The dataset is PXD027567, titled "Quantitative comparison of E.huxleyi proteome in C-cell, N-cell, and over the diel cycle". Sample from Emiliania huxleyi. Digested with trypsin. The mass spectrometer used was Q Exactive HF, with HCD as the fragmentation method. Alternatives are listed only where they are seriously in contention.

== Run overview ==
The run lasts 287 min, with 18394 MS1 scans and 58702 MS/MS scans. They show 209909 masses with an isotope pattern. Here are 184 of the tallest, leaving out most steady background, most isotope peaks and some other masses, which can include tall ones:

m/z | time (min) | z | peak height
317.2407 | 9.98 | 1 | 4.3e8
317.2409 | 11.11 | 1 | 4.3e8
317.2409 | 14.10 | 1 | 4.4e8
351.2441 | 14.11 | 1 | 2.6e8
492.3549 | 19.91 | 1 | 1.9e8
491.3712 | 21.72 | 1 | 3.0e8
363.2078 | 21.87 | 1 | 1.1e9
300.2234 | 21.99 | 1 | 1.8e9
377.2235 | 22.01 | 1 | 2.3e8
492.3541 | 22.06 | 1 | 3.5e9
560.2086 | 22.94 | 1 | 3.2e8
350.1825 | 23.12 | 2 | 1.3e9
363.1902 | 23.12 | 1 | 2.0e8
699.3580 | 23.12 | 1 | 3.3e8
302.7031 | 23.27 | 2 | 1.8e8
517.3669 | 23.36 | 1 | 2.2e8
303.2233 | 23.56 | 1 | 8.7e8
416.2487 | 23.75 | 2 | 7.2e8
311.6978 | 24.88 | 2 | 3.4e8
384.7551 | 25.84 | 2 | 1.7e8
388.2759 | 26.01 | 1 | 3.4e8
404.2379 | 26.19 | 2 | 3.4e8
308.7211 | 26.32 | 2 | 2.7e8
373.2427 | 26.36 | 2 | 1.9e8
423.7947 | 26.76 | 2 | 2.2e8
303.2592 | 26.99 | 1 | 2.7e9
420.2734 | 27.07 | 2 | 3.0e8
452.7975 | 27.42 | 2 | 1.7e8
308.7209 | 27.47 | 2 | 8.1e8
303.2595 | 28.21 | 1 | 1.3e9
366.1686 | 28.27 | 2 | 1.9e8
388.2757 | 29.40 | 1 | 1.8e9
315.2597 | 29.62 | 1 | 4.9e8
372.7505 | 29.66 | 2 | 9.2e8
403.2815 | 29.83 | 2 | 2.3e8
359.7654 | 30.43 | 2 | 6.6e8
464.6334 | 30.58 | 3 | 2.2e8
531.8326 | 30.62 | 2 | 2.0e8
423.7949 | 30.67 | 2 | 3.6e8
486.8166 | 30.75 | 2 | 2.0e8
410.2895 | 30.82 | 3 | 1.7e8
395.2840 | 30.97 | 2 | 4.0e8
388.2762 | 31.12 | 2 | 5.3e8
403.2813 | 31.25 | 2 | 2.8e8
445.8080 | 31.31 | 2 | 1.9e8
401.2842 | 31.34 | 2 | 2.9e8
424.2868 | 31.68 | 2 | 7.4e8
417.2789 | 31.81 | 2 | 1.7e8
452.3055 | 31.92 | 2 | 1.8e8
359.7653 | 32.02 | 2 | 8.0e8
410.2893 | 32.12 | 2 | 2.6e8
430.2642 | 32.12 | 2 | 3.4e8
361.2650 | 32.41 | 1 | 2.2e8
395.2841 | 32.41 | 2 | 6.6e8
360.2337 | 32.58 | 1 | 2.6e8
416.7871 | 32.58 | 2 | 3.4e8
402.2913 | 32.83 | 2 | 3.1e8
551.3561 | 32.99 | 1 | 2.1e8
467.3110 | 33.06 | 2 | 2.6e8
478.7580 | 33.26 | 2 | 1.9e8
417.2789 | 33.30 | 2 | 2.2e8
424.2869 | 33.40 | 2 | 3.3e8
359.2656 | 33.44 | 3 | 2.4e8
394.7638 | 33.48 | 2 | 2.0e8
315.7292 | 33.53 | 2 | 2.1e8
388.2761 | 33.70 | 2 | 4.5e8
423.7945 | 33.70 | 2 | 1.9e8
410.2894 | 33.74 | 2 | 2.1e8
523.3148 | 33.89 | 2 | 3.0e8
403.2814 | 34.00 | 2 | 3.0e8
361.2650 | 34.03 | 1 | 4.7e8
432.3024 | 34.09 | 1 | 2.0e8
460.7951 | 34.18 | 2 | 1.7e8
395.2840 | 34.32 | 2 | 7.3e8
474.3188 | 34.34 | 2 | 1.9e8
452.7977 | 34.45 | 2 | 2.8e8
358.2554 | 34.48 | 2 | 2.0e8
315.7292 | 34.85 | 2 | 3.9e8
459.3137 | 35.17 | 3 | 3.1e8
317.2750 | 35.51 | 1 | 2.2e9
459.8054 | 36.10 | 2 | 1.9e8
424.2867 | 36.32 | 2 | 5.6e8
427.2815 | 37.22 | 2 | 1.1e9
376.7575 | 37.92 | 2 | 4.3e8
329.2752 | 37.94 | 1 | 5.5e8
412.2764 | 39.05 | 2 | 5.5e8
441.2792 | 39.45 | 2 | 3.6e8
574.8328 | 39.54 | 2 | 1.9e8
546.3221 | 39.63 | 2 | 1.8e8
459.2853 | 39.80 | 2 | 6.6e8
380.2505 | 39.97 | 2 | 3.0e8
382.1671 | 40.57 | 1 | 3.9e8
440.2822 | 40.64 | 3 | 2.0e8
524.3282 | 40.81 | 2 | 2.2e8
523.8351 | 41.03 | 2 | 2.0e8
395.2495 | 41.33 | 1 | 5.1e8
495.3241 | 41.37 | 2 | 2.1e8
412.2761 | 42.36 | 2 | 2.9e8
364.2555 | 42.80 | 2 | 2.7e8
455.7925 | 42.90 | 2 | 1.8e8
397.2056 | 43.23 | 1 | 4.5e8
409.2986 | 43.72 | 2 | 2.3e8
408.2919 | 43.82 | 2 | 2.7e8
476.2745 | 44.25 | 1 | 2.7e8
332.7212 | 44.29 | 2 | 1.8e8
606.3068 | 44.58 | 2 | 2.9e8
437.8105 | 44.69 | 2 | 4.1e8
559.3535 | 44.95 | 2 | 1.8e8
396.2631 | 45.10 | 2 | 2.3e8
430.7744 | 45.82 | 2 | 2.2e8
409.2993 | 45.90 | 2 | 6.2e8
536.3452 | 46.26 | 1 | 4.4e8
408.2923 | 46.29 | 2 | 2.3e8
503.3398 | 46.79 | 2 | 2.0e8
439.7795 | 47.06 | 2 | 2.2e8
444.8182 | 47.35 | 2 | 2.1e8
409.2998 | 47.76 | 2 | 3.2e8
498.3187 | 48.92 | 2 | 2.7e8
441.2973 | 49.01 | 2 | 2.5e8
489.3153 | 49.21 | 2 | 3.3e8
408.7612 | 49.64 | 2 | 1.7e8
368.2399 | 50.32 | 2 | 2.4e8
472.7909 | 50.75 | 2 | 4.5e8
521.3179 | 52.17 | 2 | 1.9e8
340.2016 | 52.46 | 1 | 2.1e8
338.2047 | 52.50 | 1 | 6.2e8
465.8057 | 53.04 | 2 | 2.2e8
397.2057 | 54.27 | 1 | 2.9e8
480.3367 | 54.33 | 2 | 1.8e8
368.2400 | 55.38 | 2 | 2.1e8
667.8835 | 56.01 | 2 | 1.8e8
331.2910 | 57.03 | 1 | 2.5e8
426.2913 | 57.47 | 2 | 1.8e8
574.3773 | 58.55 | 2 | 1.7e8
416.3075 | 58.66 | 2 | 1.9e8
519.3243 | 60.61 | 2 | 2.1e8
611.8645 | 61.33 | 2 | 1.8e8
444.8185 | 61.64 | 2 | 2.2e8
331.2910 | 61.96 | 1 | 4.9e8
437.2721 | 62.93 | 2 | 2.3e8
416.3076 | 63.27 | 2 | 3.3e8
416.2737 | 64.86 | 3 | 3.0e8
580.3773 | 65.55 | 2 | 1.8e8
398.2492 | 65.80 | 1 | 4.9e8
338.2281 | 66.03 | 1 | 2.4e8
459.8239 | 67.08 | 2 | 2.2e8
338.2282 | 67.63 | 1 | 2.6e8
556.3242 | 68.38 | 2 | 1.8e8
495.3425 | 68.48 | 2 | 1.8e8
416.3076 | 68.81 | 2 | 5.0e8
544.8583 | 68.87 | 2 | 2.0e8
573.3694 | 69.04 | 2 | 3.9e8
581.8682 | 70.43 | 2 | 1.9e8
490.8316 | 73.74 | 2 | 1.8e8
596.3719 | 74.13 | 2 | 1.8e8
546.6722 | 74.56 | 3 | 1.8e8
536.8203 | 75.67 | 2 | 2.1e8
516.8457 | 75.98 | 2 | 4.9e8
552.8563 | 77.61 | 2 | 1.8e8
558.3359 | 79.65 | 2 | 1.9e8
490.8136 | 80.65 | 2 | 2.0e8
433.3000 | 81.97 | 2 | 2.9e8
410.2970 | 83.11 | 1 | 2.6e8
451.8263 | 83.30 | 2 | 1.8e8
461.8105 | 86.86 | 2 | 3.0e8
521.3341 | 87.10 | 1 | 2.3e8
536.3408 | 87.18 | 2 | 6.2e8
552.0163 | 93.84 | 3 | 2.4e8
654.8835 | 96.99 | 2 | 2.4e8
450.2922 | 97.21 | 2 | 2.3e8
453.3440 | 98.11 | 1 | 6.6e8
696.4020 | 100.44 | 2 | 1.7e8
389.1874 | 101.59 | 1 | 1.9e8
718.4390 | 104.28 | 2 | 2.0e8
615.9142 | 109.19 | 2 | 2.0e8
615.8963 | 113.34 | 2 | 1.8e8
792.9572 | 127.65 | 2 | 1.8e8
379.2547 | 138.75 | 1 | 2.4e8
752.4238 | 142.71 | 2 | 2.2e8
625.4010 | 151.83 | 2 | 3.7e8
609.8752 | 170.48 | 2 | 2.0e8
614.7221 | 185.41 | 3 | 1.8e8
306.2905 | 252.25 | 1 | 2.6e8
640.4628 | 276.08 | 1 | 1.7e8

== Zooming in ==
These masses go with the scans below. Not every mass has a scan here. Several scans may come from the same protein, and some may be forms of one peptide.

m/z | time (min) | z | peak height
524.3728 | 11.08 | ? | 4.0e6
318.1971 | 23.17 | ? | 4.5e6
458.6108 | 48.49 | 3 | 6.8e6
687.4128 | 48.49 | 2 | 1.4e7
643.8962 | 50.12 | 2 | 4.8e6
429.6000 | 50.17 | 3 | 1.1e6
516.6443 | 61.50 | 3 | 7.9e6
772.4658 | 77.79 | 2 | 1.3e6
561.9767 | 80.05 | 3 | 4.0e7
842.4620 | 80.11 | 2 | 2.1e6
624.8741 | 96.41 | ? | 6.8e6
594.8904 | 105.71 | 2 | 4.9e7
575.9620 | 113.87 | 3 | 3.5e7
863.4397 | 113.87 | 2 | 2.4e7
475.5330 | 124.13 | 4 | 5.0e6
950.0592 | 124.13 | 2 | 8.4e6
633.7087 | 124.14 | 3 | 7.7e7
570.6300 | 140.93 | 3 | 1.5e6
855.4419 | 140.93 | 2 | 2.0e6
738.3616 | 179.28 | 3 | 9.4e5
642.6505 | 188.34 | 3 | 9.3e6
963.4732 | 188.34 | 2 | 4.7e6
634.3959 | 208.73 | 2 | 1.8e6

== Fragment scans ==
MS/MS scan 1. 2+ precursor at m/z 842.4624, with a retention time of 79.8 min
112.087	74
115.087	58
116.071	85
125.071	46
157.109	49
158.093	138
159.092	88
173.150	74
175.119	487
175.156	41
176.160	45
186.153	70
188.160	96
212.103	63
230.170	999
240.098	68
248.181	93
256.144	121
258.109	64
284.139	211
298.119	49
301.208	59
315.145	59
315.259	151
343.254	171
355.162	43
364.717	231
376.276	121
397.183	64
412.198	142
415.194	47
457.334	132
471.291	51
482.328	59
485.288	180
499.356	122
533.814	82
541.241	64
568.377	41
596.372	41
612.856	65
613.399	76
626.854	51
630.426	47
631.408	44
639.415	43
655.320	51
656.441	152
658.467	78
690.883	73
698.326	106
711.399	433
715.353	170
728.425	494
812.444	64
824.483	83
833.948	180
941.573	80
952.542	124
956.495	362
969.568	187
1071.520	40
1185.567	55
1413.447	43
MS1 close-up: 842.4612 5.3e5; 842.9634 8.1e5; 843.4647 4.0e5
Peak annotations: 175.119 = y1 +R, 715.353 = y5, 956.495 = y7 +IQ, 1071.520 = y8 +D, 1185.567 = y9 +N, 343.254 = b1 +(tmt)-I, 499.356 = b2 +R, 613.399 = b3 +N, 728.425 = b4 +D, 969.568 = b6 +IQ, 485.288 = b6 2+, 533.814 = b7 2+ +P, 626.854 = b8 2+ +W, 690.883 = b9 2+ +Q, 157.109 = y1-H2O, 158.093 = y1-NH3, 415.194 = y3-NH3, 698.326 = y5-NH3, 482.328 = b2-NH3, 596.372 = b3-NH3, 711.399 = b4-NH3, 824.483 = b5-NH3, 952.542 = b6-NH3, 315.259 = a1, 941.573 = a6, 833.948 = prec-NH3 2+, 240.098 = internal-QE-H2O, 256.144 = internal-PW-CO, 258.109 = internal-QE, 284.139 = internal-PW, 315.145 = internal-WQ, 412.198 = internal-QPW, 541.241 = internal-PWQE, 112.087 = immonium R-NH3, 159.092 = immonium W, 230.170 = intact tag
Best match: (tmt)-IRNDIQPWQER - confident, 99%
From: Photosystem II CP43 reaction center protein (psbC, Q4G396)

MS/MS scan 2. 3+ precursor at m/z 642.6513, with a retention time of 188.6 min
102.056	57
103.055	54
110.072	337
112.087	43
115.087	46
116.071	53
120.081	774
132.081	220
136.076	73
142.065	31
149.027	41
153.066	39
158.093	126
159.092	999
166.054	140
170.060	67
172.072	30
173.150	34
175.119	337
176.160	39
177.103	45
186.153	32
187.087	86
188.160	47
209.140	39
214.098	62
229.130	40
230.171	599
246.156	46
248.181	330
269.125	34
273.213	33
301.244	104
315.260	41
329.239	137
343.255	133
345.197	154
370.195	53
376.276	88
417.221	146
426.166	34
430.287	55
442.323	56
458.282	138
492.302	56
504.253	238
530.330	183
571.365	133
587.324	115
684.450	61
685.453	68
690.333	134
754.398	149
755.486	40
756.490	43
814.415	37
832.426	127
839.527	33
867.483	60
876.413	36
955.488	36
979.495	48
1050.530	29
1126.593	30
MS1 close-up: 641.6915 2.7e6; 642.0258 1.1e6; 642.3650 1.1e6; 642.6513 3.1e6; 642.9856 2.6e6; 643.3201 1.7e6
Peak annotations: 175.119 = y1 +R, 246.156 = y2 +A, 417.221 = y4 +GN, 504.253 = y5 +S, 690.333 = y6 +W, 876.413 = y7 +W, 345.197 = b1 +(tmt)-D, 458.282 = b2 +I, 587.324 = b3 +E, 832.426 = b6 +STG, 979.495 = b7 +F, 1050.530 = b8 +A, 158.093 = y1-NH3, 229.130 = y2-NH3, 814.415 = b6-H2O, 430.287 = a2, 172.072 = internal-GN, 102.056 = immonium E, 112.087 = immonium R-NH3, 120.081 = immonium F, 159.092 = immonium W, 230.171 = intact tag
Best match: (tmt)-DIESTGFAWWSGNAR - confident, 99%
From: Photosystem II CP43 reaction center protein (psbC, Q4G396)

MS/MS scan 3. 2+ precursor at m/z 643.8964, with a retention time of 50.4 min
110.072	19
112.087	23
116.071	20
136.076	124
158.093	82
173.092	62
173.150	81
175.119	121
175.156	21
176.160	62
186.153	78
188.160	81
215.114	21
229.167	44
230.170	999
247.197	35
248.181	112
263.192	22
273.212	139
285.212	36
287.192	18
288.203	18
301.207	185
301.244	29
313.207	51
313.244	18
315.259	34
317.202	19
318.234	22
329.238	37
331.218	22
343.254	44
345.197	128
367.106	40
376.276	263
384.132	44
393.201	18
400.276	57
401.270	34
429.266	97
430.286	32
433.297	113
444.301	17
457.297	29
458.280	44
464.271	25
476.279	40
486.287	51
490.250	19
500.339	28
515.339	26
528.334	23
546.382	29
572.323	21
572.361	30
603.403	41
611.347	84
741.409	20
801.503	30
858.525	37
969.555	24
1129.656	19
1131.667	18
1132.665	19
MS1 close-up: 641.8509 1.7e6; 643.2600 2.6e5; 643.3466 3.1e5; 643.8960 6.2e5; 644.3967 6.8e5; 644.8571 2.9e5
Peak annotations: 376.276 = y1 +K(tmt), 433.297 = y2 +G, 546.382 = y3 +L, 603.403 = y4 +G, 801.503 = y6 +PT, 858.525 = y7 +G, 301.207 = b1 +(tmt)-A, 429.266 = b2 +Q, 486.287 = b3 +G, 741.409 = b6 +PTG, 969.555 = y8-NH3, 273.212 = a1, 401.270 = a2, 230.170 = intact tag
Best match: (tmt)-AQGPTGLGK(tmt) - confident, 99%
From: Photosystem II CP43 reaction center protein (psbC, Q4G396)

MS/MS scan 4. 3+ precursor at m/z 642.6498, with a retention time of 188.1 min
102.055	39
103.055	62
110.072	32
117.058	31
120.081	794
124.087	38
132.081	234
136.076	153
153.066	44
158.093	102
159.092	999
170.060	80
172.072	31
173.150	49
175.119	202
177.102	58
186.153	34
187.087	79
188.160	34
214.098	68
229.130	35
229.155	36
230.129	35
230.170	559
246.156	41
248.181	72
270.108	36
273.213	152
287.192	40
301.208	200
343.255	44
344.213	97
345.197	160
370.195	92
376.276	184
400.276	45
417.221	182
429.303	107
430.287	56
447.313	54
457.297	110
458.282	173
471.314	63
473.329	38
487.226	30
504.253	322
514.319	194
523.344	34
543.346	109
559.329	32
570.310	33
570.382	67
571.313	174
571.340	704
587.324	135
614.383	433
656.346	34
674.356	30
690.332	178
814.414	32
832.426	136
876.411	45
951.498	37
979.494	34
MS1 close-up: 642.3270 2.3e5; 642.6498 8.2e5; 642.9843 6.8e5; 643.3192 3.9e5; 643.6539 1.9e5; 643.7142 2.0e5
Same precursor as scan 2. Recurring here: scan 2's b6, b7, y1, y2, y4, y5, y6 and y7.
Peak annotations: 175.119 = y1 +R, 246.156 = y2 +A, 417.221 = y4 +GN, 504.253 = y5 +S, 690.332 = y6 +W, 876.411 = y7 +W, 345.197 = b1 +(tmt)-D, 458.282 = b2 +I, 587.324 = b3 +E, 674.356 = b4 +S, 832.426 = b6 +TG, 979.494 = b7 +F, 158.093 = y1-NH3, 229.130 = y2-NH3, 487.226 = y5-NH3, 656.346 = b4-H2O, 814.414 = b6-H2O, 430.287 = a2, 559.329 = a3, 951.498 = a7, 172.072 = internal-GN, 102.055 = immonium E, 120.081 = immonium F, 159.092 = immonium W, 230.170 = intact tag
Best match: (tmt)-DIESTGFAWWSGNAR - confident, 99%
From: Photosystem II CP43 reaction center protein (psbC, Q4G396)

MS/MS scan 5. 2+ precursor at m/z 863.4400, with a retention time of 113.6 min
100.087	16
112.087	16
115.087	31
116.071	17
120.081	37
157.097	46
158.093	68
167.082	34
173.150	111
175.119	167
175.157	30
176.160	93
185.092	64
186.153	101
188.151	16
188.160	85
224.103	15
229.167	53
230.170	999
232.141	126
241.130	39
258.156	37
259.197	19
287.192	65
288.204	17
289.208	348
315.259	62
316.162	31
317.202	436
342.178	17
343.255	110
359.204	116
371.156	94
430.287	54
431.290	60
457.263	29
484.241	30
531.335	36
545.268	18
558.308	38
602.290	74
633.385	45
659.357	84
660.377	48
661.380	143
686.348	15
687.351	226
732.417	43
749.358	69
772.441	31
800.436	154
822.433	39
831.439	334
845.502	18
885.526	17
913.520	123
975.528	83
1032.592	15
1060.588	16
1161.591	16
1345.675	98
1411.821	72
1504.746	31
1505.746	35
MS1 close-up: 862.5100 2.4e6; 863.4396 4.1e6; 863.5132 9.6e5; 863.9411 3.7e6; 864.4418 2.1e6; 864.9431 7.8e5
Peak annotations: 175.119 = y1 +R, 317.202 = b1 +(tmt)-S, 558.308 = b4 +PSG, 687.351 = b5 +E, 800.436 = b6 +I, 913.520 = b7 +I, 1060.588 = b8 +F, 158.093 = y1-NH3, 258.156 = y2-CH4SO, 359.204 = y3-CH4SO, 545.268 = y5-CH4SO, 602.290 = y6-CH4SO, 749.358 = y7-CH4SO, 975.528 = y9-CH4SO, 1161.591 = y11-CH4SO, 1345.675 = y13-CH4SO, 289.208 = a1, 659.357 = a5, 772.441 = a6, 885.526 = a7, 1032.592 = a8, 831.439 = prec-CH4SO 2+, 371.156 = internal-PSGE, 484.241 = internal-PSGEI, 112.087 = immonium R-NH3, 120.081 = immonium F, 230.170 = intact tag
Best match: (tmt)-SPSGEIIFGGETM(ox)R - confident, 99%
From: Photosystem II CP43 reaction center protein (psbC, Q4G396)

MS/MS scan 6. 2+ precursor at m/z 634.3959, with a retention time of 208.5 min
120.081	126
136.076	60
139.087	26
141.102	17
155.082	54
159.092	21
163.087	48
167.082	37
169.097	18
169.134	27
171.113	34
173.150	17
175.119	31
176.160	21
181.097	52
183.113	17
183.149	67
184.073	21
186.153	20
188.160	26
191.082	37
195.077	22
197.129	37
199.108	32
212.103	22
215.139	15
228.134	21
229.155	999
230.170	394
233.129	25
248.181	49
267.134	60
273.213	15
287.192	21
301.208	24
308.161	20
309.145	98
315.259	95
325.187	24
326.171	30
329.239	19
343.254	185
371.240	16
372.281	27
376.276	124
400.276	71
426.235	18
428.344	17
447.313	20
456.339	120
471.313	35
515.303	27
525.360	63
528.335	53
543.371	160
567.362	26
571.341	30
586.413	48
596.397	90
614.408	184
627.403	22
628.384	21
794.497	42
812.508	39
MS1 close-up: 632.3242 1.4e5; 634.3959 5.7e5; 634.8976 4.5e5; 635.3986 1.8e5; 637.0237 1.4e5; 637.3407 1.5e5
Peak annotations: 229.155 = y2 +PL, 343.254 = b1 +(tmt)-I, 456.339 = b2 +I, 543.371 = b3 +S, 614.408 = b4 +A, 812.508 = b6 +PT, 325.187 = y3-H2O, 326.171 = y3-NH3, 525.360 = b3-H2O, 596.397 = b4-H2O, 794.497 = b6-H2O, 315.259 = a1, 428.344 = a2, 586.413 = a4, 141.102 = internal-AP-CO, 169.097 = internal-AP, 171.113 = internal-PT-CO, 181.097 = internal-PT-H2O, 197.129 = internal-TL-H2O, 199.108 = internal-PT, 212.103 = internal-NP, 215.139 = internal-TL, 228.134 = internal-LN, 426.235 = internal-PTLN, 230.170 = intact tag
Best match: (tmt)-IISAPTLNPL - confident, 99%
From: Photosystem II CP43 reaction center protein (psbC, Q4G396)

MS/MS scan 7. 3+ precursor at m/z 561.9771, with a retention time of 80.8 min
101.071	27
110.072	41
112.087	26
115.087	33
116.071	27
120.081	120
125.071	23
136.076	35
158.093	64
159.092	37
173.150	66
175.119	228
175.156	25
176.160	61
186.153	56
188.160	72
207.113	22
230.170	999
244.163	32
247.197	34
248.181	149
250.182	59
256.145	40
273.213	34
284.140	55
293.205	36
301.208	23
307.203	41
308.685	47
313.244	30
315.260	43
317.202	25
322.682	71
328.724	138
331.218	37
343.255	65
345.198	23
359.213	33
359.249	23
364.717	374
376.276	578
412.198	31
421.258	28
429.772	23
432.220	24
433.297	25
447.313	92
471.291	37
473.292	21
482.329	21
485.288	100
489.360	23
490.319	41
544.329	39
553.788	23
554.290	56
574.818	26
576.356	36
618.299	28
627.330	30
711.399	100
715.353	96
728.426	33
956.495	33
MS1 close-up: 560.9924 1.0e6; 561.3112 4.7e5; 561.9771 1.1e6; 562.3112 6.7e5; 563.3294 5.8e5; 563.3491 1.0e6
Same neutral mass as scan 1, at another charge. The peaks in common include scan 1's b1, b4, b6 2+, y1, y5 and y7.
Peak annotations: 175.119 = y1 +R, 432.220 = y3 +QE, 618.299 = y4 +W, 715.353 = y5 +P, 956.495 = y7 +IQ, 343.255 = b1 +(tmt)-I, 250.182 = b2 2+ +R, 307.203 = b3 2+ +N, 728.426 = b4 +D, 364.717 = b4 2+, 421.258 = b5 2+ +I, 485.288 = b6 2+ +Q, 158.093 = y1-NH3, 482.329 = b2-NH3, 711.399 = b4-NH3, 315.260 = a1, 412.198 = internal-QPW, 101.071 = immonium Q, 112.087 = immonium R-NH3, 159.092 = immonium W, 230.170 = intact tag
Best match: (tmt)-IRNDIQPWQER - confident, 99%
From: Photosystem II CP43 reaction center protein (psbC, Q4G396)

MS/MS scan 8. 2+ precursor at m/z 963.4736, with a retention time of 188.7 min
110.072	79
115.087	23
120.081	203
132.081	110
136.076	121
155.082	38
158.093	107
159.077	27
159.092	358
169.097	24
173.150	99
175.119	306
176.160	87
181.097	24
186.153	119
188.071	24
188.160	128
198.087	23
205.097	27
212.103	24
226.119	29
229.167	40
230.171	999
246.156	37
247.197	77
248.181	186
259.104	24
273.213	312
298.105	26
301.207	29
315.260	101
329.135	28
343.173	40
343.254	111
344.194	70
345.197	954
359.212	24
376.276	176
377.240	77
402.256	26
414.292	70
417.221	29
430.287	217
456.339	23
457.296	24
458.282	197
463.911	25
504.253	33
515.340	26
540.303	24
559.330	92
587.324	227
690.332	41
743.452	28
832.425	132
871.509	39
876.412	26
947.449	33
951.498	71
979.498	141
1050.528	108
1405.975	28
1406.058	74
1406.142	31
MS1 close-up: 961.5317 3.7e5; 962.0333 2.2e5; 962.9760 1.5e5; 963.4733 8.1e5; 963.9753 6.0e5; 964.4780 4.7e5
Same neutral mass as scan 2, at another charge and at about the same time. Recurring here: scan 2's b7, b8, y1, y2, y4, y5, y6 and y7.
Peak annotations: 175.119 = y1 +R, 246.156 = y2 +A, 417.221 = y4 +GN, 504.253 = y5 +S, 690.332 = y6 +W, 876.412 = y7 +W, 947.449 = y8 +A, 345.197 = b1 +(tmt)-D, 458.282 = b2 +I, 587.324 = b3 +E, 832.425 = b6 +STG, 979.498 = b7 +F, 1050.528 = b8 +A, 158.093 = y1-NH3, 343.173 = y3-NH3, 430.287 = a2, 559.330 = a3, 951.498 = a7, 159.077 = internal-TG, 205.097 = internal-GF, 259.104 = internal-SGN, 120.081 = immonium F, 159.092 = immonium W, 230.171 = intact tag
Best match: (tmt)-DIESTGFAWWSGNAR - confident, 99%
From: Photosystem II CP43 reaction center protein (psbC, Q4G396)

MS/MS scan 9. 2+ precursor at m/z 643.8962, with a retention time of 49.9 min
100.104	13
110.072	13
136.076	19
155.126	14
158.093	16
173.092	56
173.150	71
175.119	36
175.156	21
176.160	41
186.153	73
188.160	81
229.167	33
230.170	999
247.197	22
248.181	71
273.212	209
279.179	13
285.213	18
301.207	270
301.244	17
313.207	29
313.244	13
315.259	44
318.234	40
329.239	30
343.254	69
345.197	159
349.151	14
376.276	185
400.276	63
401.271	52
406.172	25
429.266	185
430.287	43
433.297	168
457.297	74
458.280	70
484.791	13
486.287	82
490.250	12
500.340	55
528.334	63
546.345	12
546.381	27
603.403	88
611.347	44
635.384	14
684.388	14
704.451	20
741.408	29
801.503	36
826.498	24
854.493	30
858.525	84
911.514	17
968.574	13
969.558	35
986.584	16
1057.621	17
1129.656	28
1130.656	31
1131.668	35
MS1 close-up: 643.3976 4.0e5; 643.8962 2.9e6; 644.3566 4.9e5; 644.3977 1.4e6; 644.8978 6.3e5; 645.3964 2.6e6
Same precursor as scan 3. Shared peaks include that scan's b3, b6, y1, y2, y3, y4, y6 and y7.
Peak annotations: 376.276 = y1 +K(tmt), 433.297 = y2 +G, 546.381 = y3 +L, 603.403 = y4 +G, 704.451 = y5 +T, 801.503 = y6 +P, 858.525 = y7 +G, 986.584 = y8 +Q, 301.207 = b1 +(tmt)-A, 429.266 = b2 +Q, 486.287 = b3 +G, 684.388 = b5 +PT, 741.408 = b6 +G, 854.493 = b7 +L, 911.514 = b8 +G, 968.574 = y8-H2O, 969.558 = y8-NH3, 484.791 = y8-H2O 2+, 273.212 = a1, 401.271 = a2, 826.498 = a7, 635.384 = prec-NH3 2+, 230.170 = intact tag
Best match: (tmt)-AQGPTGLGK(tmt) - confident, 99%
From: Photosystem II CP43 reaction center protein (psbC, Q4G396)

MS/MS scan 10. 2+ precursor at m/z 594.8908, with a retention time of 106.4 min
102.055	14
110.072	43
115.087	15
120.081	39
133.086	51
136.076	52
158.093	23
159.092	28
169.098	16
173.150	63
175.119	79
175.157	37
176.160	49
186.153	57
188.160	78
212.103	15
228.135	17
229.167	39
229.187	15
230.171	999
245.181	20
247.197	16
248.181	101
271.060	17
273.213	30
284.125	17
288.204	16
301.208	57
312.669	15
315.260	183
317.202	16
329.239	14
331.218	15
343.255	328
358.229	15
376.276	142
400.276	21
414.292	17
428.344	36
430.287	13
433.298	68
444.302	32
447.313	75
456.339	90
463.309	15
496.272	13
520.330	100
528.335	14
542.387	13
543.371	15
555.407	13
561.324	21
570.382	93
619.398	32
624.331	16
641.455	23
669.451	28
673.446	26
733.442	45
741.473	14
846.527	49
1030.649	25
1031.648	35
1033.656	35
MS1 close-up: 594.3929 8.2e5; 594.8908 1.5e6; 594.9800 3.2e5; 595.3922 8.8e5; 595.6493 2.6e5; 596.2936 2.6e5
Peak annotations: 376.276 = y1 +K(tmt), 433.298 = y2 +G, 520.330 = y3 +S, 619.398 = y4 +V, 733.442 = y5 +N, 846.527 = y6 +I, 343.255 = b1 +(tmt)-L, 456.339 = b2 +I, 570.382 = b3 +N, 669.451 = b4 +V, 315.260 = a1, 428.344 = a2, 542.387 = a3, 641.455 = a4, 230.171 = intact tag
Best match: (tmt)-LINVSGK(tmt) - confident, 99%
From: Photosystem II CP43 reaction center protein (psbC, Q4G396)

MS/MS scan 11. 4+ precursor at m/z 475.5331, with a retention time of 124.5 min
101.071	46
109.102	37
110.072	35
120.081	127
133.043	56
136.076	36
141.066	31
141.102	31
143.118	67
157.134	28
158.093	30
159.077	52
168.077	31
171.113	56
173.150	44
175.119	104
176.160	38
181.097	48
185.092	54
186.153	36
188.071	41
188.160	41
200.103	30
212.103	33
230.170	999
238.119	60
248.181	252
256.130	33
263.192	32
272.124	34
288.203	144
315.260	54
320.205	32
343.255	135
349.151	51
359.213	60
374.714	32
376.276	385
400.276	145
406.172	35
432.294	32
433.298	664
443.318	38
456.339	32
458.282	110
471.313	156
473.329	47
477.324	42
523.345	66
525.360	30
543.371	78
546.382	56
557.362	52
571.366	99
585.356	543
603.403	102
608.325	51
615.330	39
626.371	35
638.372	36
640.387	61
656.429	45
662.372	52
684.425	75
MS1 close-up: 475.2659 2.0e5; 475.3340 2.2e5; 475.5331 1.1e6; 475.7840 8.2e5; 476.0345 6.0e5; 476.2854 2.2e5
Against scan 3, the neutral mass is about 612.33 Da heavier. Shared peaks include that scan's y1, y2, y3 and y4.
Peak annotations: 376.276 = y1 +K(tmt), 433.298 = y2 +G, 546.382 = y3 +L, 603.403 = y4 +G, 343.255 = b1 +(tmt)-L, 400.276 = b2 +G, 471.313 = b3 +A, 585.356 = b4 +N, 684.425 = b5 +V, 315.260 = a1, 443.318 = a3, 557.362 = a4, 656.429 = a5, 238.119 = internal-GPT-H2O, 256.130 = internal-GPT, 101.071 = immonium Q, 230.170 = intact tag
Best match: (tmt)-LGANVASAQGPTGLGK(tmt) - confident, 99%
From: Photosystem II CP43 reaction center protein (psbC, Q4G396)

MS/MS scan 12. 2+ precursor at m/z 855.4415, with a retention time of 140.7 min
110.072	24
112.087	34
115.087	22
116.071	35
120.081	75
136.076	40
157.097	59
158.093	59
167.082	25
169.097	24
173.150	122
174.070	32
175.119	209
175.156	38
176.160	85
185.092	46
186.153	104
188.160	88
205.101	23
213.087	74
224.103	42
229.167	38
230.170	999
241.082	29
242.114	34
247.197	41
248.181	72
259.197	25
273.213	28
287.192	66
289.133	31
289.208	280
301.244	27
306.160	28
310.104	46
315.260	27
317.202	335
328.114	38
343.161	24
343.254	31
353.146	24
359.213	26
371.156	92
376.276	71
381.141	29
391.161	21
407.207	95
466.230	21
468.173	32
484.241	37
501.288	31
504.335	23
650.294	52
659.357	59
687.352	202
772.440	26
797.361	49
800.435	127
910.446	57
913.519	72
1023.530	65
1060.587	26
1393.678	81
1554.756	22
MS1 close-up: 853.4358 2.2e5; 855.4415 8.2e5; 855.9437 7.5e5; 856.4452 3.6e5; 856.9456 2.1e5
Compared with scan 5, this peptide measures about 16.00 Da lighter. Shared peaks include scan 5's b1, b5, b6, b7, b8 and y1.
Peak annotations: 175.119 = y1 +R, 306.160 = y2 +M, 407.207 = y3 +T, 650.294 = y6 +GGE, 797.361 = y7 +F, 910.446 = y8 +I, 1023.530 = y9 +I, 1393.678 = y13, 317.202 = b1 +(tmt)-S, 501.288 = b3 +PS, 687.352 = b5 +GE, 800.435 = b6 +I, 913.519 = b7 +I, 1060.587 = b8 +F, 158.093 = y1-NH3, 289.133 = y2-NH3, 289.208 = a1, 659.357 = a5, 772.440 = a6, 224.103 = internal-PSG-H2O, 242.114 = internal-PSG, 371.156 = internal-PSGE, 391.161 = internal-FGGE, 484.241 = internal-PSGEI, 112.087 = immonium R-NH3, 120.081 = immonium F, 230.170 = intact tag
Best match: (tmt)-SPSGEIIFGGETMR - confident, 99%
From: Photosystem II CP43 reaction center protein (psbC, Q4G396)

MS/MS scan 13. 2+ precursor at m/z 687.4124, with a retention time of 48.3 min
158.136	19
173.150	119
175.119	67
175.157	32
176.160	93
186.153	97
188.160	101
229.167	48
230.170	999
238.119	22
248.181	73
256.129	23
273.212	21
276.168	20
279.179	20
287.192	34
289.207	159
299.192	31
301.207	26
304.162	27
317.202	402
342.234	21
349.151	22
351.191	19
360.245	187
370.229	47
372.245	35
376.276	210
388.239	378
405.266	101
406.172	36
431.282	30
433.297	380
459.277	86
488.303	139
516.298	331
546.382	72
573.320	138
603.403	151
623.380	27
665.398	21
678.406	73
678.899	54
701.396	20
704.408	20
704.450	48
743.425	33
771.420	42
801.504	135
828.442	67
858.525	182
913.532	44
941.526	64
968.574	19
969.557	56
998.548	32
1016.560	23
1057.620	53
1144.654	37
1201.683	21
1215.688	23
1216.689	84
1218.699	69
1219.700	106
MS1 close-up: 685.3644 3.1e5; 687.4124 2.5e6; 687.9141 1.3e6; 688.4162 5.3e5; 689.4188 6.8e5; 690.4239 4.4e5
Compared with scan 3, this peptide measures about 87.03 Da heavier. Recurring here: that scan's y1, y2, y3, y4, y6 and y7. Shifted by that mass: that scan's b1 to 388.239 (b2 here), b2 to 516.298 (b3 here), b3 to 573.320 (b4 here), b6 to 828.442 (b7 here).
Peak annotations: 376.276 = y1 +K(tmt), 433.297 = y2 +G, 546.382 = y3 +L, 603.403 = y4 +G, 704.450 = y5 +T, 801.504 = y6 +P, 858.525 = y7 +G, 1057.620 = y9 +AQ, 317.202 = b1 +(tmt)-S, 388.239 = b2 +A, 516.298 = b3 +Q, 573.320 = b4 +G, 771.420 = b6 +PT, 828.442 = b7 +G, 941.526 = b8 +L, 998.548 = b9 +G, 968.574 = y8-H2O, 969.557 = y8-NH3, 370.229 = b2-H2O, 289.207 = a1, 360.245 = a2, 488.303 = a3, 743.425 = a6, 913.532 = a8, 678.406 = prec-H2O 2+, 678.899 = prec-NH3 2+, 238.119 = internal-GPT-H2O, 256.129 = internal-GPT, 230.170 = intact tag
Best match: (tmt)-SAQGPTGLGK(tmt) - confident, 99%
From: Photosystem II CP43 reaction center protein (psbC, Q4G396)

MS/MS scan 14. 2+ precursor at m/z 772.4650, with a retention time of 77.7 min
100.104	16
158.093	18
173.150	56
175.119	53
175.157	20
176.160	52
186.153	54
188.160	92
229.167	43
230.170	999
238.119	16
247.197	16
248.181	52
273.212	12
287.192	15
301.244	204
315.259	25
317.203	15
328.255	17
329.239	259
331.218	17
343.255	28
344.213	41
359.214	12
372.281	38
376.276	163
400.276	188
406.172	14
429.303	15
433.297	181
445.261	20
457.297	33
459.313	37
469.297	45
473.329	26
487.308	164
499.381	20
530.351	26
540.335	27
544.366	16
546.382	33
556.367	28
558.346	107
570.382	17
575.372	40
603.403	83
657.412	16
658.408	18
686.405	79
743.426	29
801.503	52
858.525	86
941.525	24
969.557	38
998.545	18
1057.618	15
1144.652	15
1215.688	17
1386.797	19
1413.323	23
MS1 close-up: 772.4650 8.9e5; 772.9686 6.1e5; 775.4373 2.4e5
Relative to scan 13, this peptide measures about 170.11 Da heavier. Shared peaks include that scan's y1, y2, y3, y4, y6, y7 and y9. Moved by the same mass: that scan's b1 to 487.308 (b3 here), b2 to 558.346 (b4 here), b3 to 686.405 (b5 here), b4 to 743.426 (b6 here), b6 to 941.525 (b8 here).
Peak annotations: 376.276 = y1 +K(tmt), 433.297 = y2 +G, 546.382 = y3 +L, 603.403 = y4 +G, 801.503 = y6 +PT, 858.525 = y7 +G, 1057.618 = y9 +AQ, 1144.652 = y10 +S, 1215.688 = y11 +A, 329.239 = b1 +(tmt)-V, 400.276 = b2 +A, 487.308 = b3 +S, 558.346 = b4 +A, 686.405 = b5 +Q, 743.426 = b6 +G, 941.525 = b8 +PT, 998.545 = b9 +G, 969.557 = y8-NH3, 469.297 = b3-H2O, 540.335 = b4-H2O, 301.244 = a1, 372.281 = a2, 459.313 = a3, 530.351 = a4, 658.408 = a5, 230.170 = intact tag
Best match: (tmt)-VASAQGPTGLGK(tmt) - confident, 99%
From: Photosystem II CP43 reaction center protein (psbC, Q4G396)

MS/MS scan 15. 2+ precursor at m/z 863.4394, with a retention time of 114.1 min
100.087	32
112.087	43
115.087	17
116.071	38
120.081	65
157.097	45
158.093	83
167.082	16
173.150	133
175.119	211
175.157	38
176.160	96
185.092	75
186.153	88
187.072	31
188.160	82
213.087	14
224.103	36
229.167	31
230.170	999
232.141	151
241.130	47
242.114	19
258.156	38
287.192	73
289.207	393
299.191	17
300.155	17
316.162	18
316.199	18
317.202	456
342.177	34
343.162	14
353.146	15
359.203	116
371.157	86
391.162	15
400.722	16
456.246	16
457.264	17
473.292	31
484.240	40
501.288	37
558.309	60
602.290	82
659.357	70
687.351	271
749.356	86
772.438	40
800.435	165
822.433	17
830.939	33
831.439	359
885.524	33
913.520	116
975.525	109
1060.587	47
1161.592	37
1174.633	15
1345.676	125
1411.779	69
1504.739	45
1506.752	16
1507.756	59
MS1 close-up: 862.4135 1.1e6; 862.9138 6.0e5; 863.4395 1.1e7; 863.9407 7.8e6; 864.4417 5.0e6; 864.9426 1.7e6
Same precursor as scan 5. Shared peaks include scan 5's b1, b4, b5, b6, b7, b8 and y1.
Peak annotations: 175.119 = y1 +R, 317.202 = b1 +(tmt)-S, 501.288 = b3 +PS, 558.309 = b4 +G, 687.351 = b5 +E, 800.435 = b6 +I, 913.520 = b7 +I, 1060.587 = b8 +F, 1174.633 = b10 +GG, 158.093 = y1-NH3, 258.156 = y2-CH4SO, 359.203 = y3-CH4SO, 602.290 = y6-CH4SO, 749.356 = y7-CH4SO, 975.525 = y9-CH4SO, 1161.592 = y11-CH4SO, 1345.676 = y13-CH4SO, 289.207 = a1, 473.292 = a3, 659.357 = a5, 772.438 = a6, 885.524 = a7, 831.439 = prec-CH4SO 2+, 224.103 = internal-PSG-H2O, 242.114 = internal-PSG, 300.155 = internal-GEI, 371.157 = internal-PSGE, 391.162 = internal-FGGE, 484.240 = internal-PSGEI, 112.087 = immonium R-NH3, 120.081 = immonium F, 230.170 = intact tag
Best match: (tmt)-SPSGEIIFGGETM(ox)R - confident, 99%
From: Photosystem II CP43 reaction center protein (psbC, Q4G396)

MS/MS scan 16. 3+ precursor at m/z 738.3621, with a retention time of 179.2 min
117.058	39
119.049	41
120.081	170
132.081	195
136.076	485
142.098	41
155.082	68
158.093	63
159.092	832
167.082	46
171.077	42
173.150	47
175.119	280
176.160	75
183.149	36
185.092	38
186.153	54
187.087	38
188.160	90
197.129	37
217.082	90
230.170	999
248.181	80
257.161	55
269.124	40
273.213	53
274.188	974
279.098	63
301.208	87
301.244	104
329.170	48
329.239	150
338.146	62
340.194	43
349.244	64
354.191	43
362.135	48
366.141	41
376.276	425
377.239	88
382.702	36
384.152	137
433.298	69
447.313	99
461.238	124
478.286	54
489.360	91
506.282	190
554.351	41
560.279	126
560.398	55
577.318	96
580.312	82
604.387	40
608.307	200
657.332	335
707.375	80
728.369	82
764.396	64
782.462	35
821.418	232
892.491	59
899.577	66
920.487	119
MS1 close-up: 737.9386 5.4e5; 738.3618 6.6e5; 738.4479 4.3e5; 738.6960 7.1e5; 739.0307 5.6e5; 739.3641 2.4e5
Peak annotations: 175.119 = y1 +R, 274.188 = y2 +V, 560.279 = y6, 657.332 = y7 +P, 329.170 = y7 2+, 728.369 = y8 +A, 301.208 = b1 +(tmt)-A, 461.238 = b2 +C(cam), 608.307 = b3 +F, 707.375 = b4 +V, 764.396 = b5 +G, 821.418 = b6 +G, 920.487 = b7 +V, 158.093 = y1-NH3, 257.161 = y2-NH3, 273.213 = a1, 580.312 = a3, 892.491 = a7, 155.082 = internal-PG, 217.082 = internal-DT, 269.124 = internal-PGGG, 279.098 = internal-YD, 384.152 = internal-PGGGD, 120.081 = immonium F, 136.076 = immonium Y, 159.092 = immonium W, 230.170 = intact tag
Best match: (tmt)-AC(cam)FVGGVYDTWAPGGGDVR - confident, 99%
From: Photosystem II CP43 reaction center protein (psbC, Q4G396)

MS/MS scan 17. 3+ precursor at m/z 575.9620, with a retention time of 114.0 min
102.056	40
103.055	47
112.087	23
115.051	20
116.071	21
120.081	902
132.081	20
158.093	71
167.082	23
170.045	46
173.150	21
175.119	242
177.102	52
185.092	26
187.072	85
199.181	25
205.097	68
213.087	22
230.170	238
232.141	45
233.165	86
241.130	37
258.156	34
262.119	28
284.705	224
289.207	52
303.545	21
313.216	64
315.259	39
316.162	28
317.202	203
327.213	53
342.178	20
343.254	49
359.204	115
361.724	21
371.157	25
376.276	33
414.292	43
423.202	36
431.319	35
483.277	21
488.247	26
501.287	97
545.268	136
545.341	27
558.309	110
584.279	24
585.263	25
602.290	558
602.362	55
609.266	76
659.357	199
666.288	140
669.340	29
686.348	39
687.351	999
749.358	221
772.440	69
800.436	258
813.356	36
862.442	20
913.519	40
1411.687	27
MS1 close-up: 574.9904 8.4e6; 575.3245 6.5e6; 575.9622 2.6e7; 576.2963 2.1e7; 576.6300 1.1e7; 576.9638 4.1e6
Same neutral mass as scan 15, at another charge and at about the same time. Recurring here: scan 15's b1, b3, b4, b5, b6, b7 and y1.
Peak annotations: 175.119 = y1 +R, 423.202 = y3 +TM(ox), 609.266 = y5 +GE, 666.288 = y6 +G, 813.356 = y7 +F, 317.202 = b1 +(tmt)-S, 501.287 = b3 +PS, 558.309 = b4 +G, 687.351 = b5 +E, 800.436 = b6 +I, 913.519 = b7 +I, 158.093 = y1-NH3, 258.156 = y2-CH4SO, 359.204 = y3-CH4SO, 488.247 = y4-CH4SO, 545.268 = y5-CH4SO, 602.290 = y6-CH4SO, 749.358 = y7-CH4SO, 862.442 = y8-CH4SO, 483.277 = b3-H2O, 669.340 = b5-H2O, 289.207 = a1, 659.357 = a5, 772.440 = a6, 115.051 = internal-GG, 167.082 = internal-PS-H2O, 177.102 = internal-FG-CO, 185.092 = internal-PS, 187.072 = internal-GE, 205.097 = internal-FG, 262.119 = internal-FGG, 371.157 = internal-PSGE, 102.056 = immonium E, 112.087 = immonium R-NH3, 120.081 = immonium F, 230.170 = intact tag
Best match: (tmt)-SPSGEIIFGGETM(ox)R - confident, 99%
From: Photosystem II CP43 reaction center protein (psbC, Q4G396)

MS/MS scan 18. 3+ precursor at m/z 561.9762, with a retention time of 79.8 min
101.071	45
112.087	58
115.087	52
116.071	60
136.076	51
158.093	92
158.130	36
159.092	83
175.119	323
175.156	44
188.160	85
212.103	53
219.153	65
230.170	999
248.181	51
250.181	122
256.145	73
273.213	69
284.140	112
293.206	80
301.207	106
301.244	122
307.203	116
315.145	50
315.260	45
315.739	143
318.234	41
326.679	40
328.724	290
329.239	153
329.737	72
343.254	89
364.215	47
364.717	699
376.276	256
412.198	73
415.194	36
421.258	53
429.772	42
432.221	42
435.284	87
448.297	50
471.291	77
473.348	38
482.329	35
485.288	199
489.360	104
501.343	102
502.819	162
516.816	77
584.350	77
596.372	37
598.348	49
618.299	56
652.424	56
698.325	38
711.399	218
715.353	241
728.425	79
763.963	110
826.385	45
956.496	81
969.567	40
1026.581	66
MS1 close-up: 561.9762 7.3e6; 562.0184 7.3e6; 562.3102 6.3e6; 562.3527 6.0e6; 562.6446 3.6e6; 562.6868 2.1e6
Same precursor as scan 7. The peaks in common include scan 7's b4 2+, b5 2+, b6 2+, y1, y3, y4, y5 and y7.
Peak annotations: 175.119 = y1 +R, 432.221 = y3 +QE, 618.299 = y4 +W, 715.353 = y5 +P, 956.496 = y7 +IQ, 343.254 = b1 +(tmt)-I, 250.181 = b2 2+ +R, 307.203 = b3 2+ +N, 728.425 = b4 +D, 364.717 = b4 2+, 421.258 = b5 2+ +I, 969.567 = b6 +Q, 485.288 = b6 2+, 158.093 = y1-NH3, 415.194 = y3-NH3, 698.325 = y5-NH3, 826.385 = y6-NH3, 482.329 = b2-NH3, 596.372 = b3-NH3, 711.399 = b4-NH3, 315.260 = a1, 412.198 = internal-QPW, 101.071 = immonium Q, 112.087 = immonium R-NH3, 159.092 = immonium W, 230.170 = intact tag
Best match: (tmt)-IRNDIQPWQER - confident, 99%
From: Photosystem II CP43 reaction center protein (psbC, Q4G396)

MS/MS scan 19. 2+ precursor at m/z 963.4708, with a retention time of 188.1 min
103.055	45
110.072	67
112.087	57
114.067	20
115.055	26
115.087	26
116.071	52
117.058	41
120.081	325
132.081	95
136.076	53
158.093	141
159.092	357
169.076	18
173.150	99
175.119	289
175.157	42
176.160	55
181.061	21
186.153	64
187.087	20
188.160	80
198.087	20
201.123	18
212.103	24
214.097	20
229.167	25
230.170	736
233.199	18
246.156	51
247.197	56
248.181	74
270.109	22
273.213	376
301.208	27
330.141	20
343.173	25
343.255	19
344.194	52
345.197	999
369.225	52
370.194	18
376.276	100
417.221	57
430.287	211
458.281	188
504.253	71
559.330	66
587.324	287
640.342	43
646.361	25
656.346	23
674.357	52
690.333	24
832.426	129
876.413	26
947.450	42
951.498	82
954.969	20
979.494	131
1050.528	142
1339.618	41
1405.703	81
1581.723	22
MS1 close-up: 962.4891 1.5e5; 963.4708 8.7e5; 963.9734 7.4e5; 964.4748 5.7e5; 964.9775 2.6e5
Same neutral mass as scan 4, in a different charge state and at about the same time. Recurring here: that scan's b6, b7, y1, y2, y4, y5, y6 and y7.
Peak annotations: 175.119 = y1 +R, 246.156 = y2 +A, 417.221 = y4 +GN, 504.253 = y5 +S, 690.333 = y6 +W, 876.413 = y7 +W, 947.450 = y8 +A, 1339.618 = y12, 345.197 = b1 +(tmt)-D, 458.281 = b2 +I, 587.324 = b3 +E, 674.357 = b4 +S, 832.426 = b6 +TG, 979.494 = b7 +F, 1050.528 = b8 +A, 158.093 = y1-NH3, 343.173 = y3-NH3, 656.346 = b4-H2O, 430.287 = a2, 559.330 = a3, 646.361 = a4, 951.498 = a7, 330.141 = internal-SGNA, 112.087 = immonium R-NH3, 120.081 = immonium F, 159.092 = immonium W, 230.170 = intact tag
Best match: (tmt)-DIESTGFAWWSGNAR - confident, 99%
From: Photosystem II CP43 reaction center protein (psbC, Q4G396)

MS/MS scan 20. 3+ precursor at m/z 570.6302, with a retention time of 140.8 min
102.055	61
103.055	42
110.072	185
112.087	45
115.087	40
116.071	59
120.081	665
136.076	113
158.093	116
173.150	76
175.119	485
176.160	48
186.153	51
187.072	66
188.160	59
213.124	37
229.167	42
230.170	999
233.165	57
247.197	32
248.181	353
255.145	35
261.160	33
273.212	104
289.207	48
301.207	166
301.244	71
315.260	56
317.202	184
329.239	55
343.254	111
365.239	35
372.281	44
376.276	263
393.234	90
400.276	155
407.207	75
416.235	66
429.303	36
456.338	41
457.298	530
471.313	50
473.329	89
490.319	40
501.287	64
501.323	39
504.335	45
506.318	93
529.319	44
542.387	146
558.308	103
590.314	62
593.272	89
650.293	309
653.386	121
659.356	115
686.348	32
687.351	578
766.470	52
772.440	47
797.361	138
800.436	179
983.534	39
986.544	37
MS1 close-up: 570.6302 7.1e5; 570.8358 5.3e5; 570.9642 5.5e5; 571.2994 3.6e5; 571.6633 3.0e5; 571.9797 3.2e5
The same neutral mass as scan 12, at another charge and at about the same time. Recurring here: that scan's b1, b3, b5, b6, y1, y3, y6 and y7.
Peak annotations: 175.119 = y1 +R, 407.207 = y3 +TM, 593.272 = y5 +GE, 650.293 = y6 +G, 797.361 = y7 +F, 317.202 = b1 +(tmt)-S, 501.287 = b3 +PS, 558.308 = b4 +G, 687.351 = b5 +E, 800.436 = b6 +I, 158.093 = y1-NH3, 289.207 = a1, 659.356 = a5, 772.440 = a6, 102.055 = immonium E, 112.087 = immonium R-NH3, 120.081 = immonium F, 230.170 = intact tag
Best match: (tmt)-SPSGEIIFGGETMR - confident, 99%
From: Photosystem II CP43 reaction center protein (psbC, Q4G396)

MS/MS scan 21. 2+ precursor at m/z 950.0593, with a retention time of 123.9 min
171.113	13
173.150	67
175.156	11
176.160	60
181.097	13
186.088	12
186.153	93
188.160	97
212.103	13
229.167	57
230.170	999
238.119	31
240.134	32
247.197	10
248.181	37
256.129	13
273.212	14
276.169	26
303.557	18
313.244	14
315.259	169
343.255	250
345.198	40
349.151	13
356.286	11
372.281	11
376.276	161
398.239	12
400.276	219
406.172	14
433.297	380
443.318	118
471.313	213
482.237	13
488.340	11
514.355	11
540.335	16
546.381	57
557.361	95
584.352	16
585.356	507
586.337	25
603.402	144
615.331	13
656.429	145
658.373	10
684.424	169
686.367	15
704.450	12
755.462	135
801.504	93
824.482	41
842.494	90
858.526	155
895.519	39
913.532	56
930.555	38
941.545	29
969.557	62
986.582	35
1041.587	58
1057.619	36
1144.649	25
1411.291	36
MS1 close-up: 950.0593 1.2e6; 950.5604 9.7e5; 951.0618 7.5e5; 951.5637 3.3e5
Same neutral mass as scan 11, in a different charge state. Recurring here: scan 11's b2, b3, b4, b5, y1, y2, y3 and y4.
Peak annotations: 376.276 = y1 +K(tmt), 433.297 = y2 +G, 546.381 = y3 +L, 603.402 = y4 +G, 704.450 = y5 +T, 801.504 = y6 +P, 858.526 = y7 +G, 986.582 = y8 +Q, 1057.619 = y9 +A, 1144.649 = y10 +S, 343.255 = b1 +(tmt)-L, 400.276 = b2 +G, 471.313 = b3 +A, 585.356 = b4 +N, 684.424 = b5 +V, 755.462 = b6 +A, 842.494 = b7 +S, 913.532 = b8 +A, 1041.587 = b9 +Q, 969.557 = y8-NH3, 824.482 = b7-H2O, 895.519 = b8-H2O, 315.259 = a1, 372.281 = a2, 443.318 = a3, 557.361 = a4, 656.429 = a5, 941.545 = prec-NH3 2+, 171.113 = internal-VA, 186.088 = internal-AN, 238.119 = internal-GPT-H2O, 256.129 = internal-GPT, 230.170 = intact tag
Best match: (tmt)-LGANVASAQGPTGLGK(tmt) - confident, 99%
From: Photosystem II CP43 reaction center protein (psbC, Q4G396)

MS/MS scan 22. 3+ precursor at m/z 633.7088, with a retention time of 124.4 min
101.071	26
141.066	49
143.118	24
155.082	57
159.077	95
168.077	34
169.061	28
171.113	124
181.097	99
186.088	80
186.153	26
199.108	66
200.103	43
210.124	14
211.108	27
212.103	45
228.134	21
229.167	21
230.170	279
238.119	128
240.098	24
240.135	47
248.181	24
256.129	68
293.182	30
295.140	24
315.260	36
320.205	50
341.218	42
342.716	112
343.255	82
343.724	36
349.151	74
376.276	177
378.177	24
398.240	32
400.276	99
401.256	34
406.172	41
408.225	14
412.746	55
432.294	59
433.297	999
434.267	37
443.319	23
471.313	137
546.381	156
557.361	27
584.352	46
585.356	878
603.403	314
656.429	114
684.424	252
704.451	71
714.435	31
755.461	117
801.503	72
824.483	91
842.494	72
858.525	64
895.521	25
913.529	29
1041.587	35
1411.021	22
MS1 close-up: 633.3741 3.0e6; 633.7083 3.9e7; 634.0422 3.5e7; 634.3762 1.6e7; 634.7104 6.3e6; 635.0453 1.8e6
Same neutral mass as scan 21, in a different charge state and at about the same time. Shared peaks include scan 21's b9, y1, y2, y3, y4, y5, y6 and y7.
Peak annotations: 376.276 = y1 +K(tmt), 433.297 = y2 +G, 546.381 = y3 +L, 603.403 = y4 +G, 704.451 = y5 +T, 801.503 = y6 +P, 401.256 = y6 2+, 858.525 = y7 +G, 343.255 = b1 +(tmt)-L, 400.276 = b2 +G, 471.313 = b3 +A, 585.356 = b4 +N, 684.424 = b5 +V, 755.461 = b6 +A, 842.494 = b7 +S, 913.529 = b8 +A, 1041.587 = b9 +Q, 343.724 = y5-H2O 2+, 824.483 = b7-H2O, 895.521 = b8-H2O, 315.260 = a1, 443.319 = a3, 557.361 = a4, 656.429 = a5, 141.066 = internal-AS-H2O, 143.118 = internal-VA-CO, 155.082 = internal-GP, 159.077 = internal-AS, 171.113 = internal-VA, 181.097 = internal-PT-H2O, 186.088 = internal-AN, 199.108 = internal-PT, 200.103 = internal-AQ, 228.134 = internal-GLG, 238.119 = internal-GPT-H2O, 256.129 = internal-GPT, 101.071 = immonium Q, 230.170 = intact tag
Best match: (tmt)-LGANVASAQGPTGLGK(tmt) - confident, 99%
From: Photosystem II CP43 reaction center protein (psbC, Q4G396)

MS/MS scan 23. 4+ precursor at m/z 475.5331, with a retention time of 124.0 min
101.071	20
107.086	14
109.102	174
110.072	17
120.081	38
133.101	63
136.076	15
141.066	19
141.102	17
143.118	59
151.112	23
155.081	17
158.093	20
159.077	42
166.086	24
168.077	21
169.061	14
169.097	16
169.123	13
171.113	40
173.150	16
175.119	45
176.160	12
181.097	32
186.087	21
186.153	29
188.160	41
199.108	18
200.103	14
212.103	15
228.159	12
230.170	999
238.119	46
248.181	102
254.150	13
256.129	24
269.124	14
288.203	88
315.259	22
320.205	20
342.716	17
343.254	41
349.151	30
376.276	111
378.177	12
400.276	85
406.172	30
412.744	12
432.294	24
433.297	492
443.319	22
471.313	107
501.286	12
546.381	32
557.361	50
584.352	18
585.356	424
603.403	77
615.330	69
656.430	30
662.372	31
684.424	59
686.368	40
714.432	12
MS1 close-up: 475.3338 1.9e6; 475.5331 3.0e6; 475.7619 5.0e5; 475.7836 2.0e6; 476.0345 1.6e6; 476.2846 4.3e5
The same precursor as scan 11. The peaks in common include scan 11's b2, b3, b4, b5, y1, y2, y3 and y4.
Peak annotations: 376.276 = y1 +K(tmt), 433.297 = y2 +G, 546.381 = y3 +L, 603.403 = y4 +G, 343.254 = b1 +(tmt)-L, 400.276 = b2 +G, 471.313 = b3 +A, 585.356 = b4 +N, 684.424 = b5 +V, 315.259 = a1, 443.319 = a3, 557.361 = a4, 656.430 = a5, 238.119 = internal-GPT-H2O, 256.129 = internal-GPT, 101.071 = immonium Q, 230.170 = intact tag
Best match: (tmt)-LGANVASAQGPTGLGK(tmt) - confident, 99%
From: Photosystem II CP43 reaction center protein (psbC, Q4G396)

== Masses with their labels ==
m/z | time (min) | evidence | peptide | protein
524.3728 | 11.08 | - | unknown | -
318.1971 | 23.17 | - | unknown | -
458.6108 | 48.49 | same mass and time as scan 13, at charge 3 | (tmt)-SAQGPTGLGK(tmt) | psbC
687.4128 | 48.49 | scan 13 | (tmt)-SAQGPTGLGK(tmt) | psbC
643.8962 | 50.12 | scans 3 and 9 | (tmt)-AQGPTGLGK(tmt) | psbC
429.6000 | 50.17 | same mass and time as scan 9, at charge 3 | (tmt)-AQGPTGLGK(tmt) | psbC
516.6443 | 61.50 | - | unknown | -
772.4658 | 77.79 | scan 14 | (tmt)-VASAQGPTGLGK(tmt) | psbC
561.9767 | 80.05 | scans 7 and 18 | (tmt)-IRNDIQPWQER | psbC
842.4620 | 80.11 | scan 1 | (tmt)-IRNDIQPWQER | psbC
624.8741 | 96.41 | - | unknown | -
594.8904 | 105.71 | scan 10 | (tmt)-LINVSGK(tmt) | psbC
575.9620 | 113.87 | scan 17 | (tmt)-SPSGEIIFGGETM(ox)R | psbC
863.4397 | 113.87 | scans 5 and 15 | (tmt)-SPSGEIIFGGETM(ox)R | psbC
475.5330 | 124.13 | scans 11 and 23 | (tmt)-LGANVASAQGPTGLGK(tmt) | psbC
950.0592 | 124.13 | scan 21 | (tmt)-LGANVASAQGPTGLGK(tmt) | psbC
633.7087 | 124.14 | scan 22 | (tmt)-LGANVASAQGPTGLGK(tmt) | psbC
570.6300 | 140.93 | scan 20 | (tmt)-SPSGEIIFGGETMR | psbC
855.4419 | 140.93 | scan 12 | (tmt)-SPSGEIIFGGETMR | psbC
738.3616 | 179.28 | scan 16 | (tmt)-AC(cam)FVGGVYDTWAPGGGDVR | psbC
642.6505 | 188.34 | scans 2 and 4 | (tmt)-DIESTGFAWWSGNAR | psbC
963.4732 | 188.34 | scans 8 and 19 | (tmt)-DIESTGFAWWSGNAR | psbC
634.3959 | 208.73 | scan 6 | (tmt)-IISAPTLNPL | psbC

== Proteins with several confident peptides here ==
- Scans 1, 2, 3, 4, 5, 6, 7, 8, 9, 10, 11, 12, 13, 14, 15, 16, 17, 18, 19, 20, 21, 22 and 23: 10 peptides of Photosystem II CP43 reaction center protein (psbC, Q4G396). These scans cover residues 25-46, 177-205, 322-337, 342-355 and 378-388 of its 471 residues.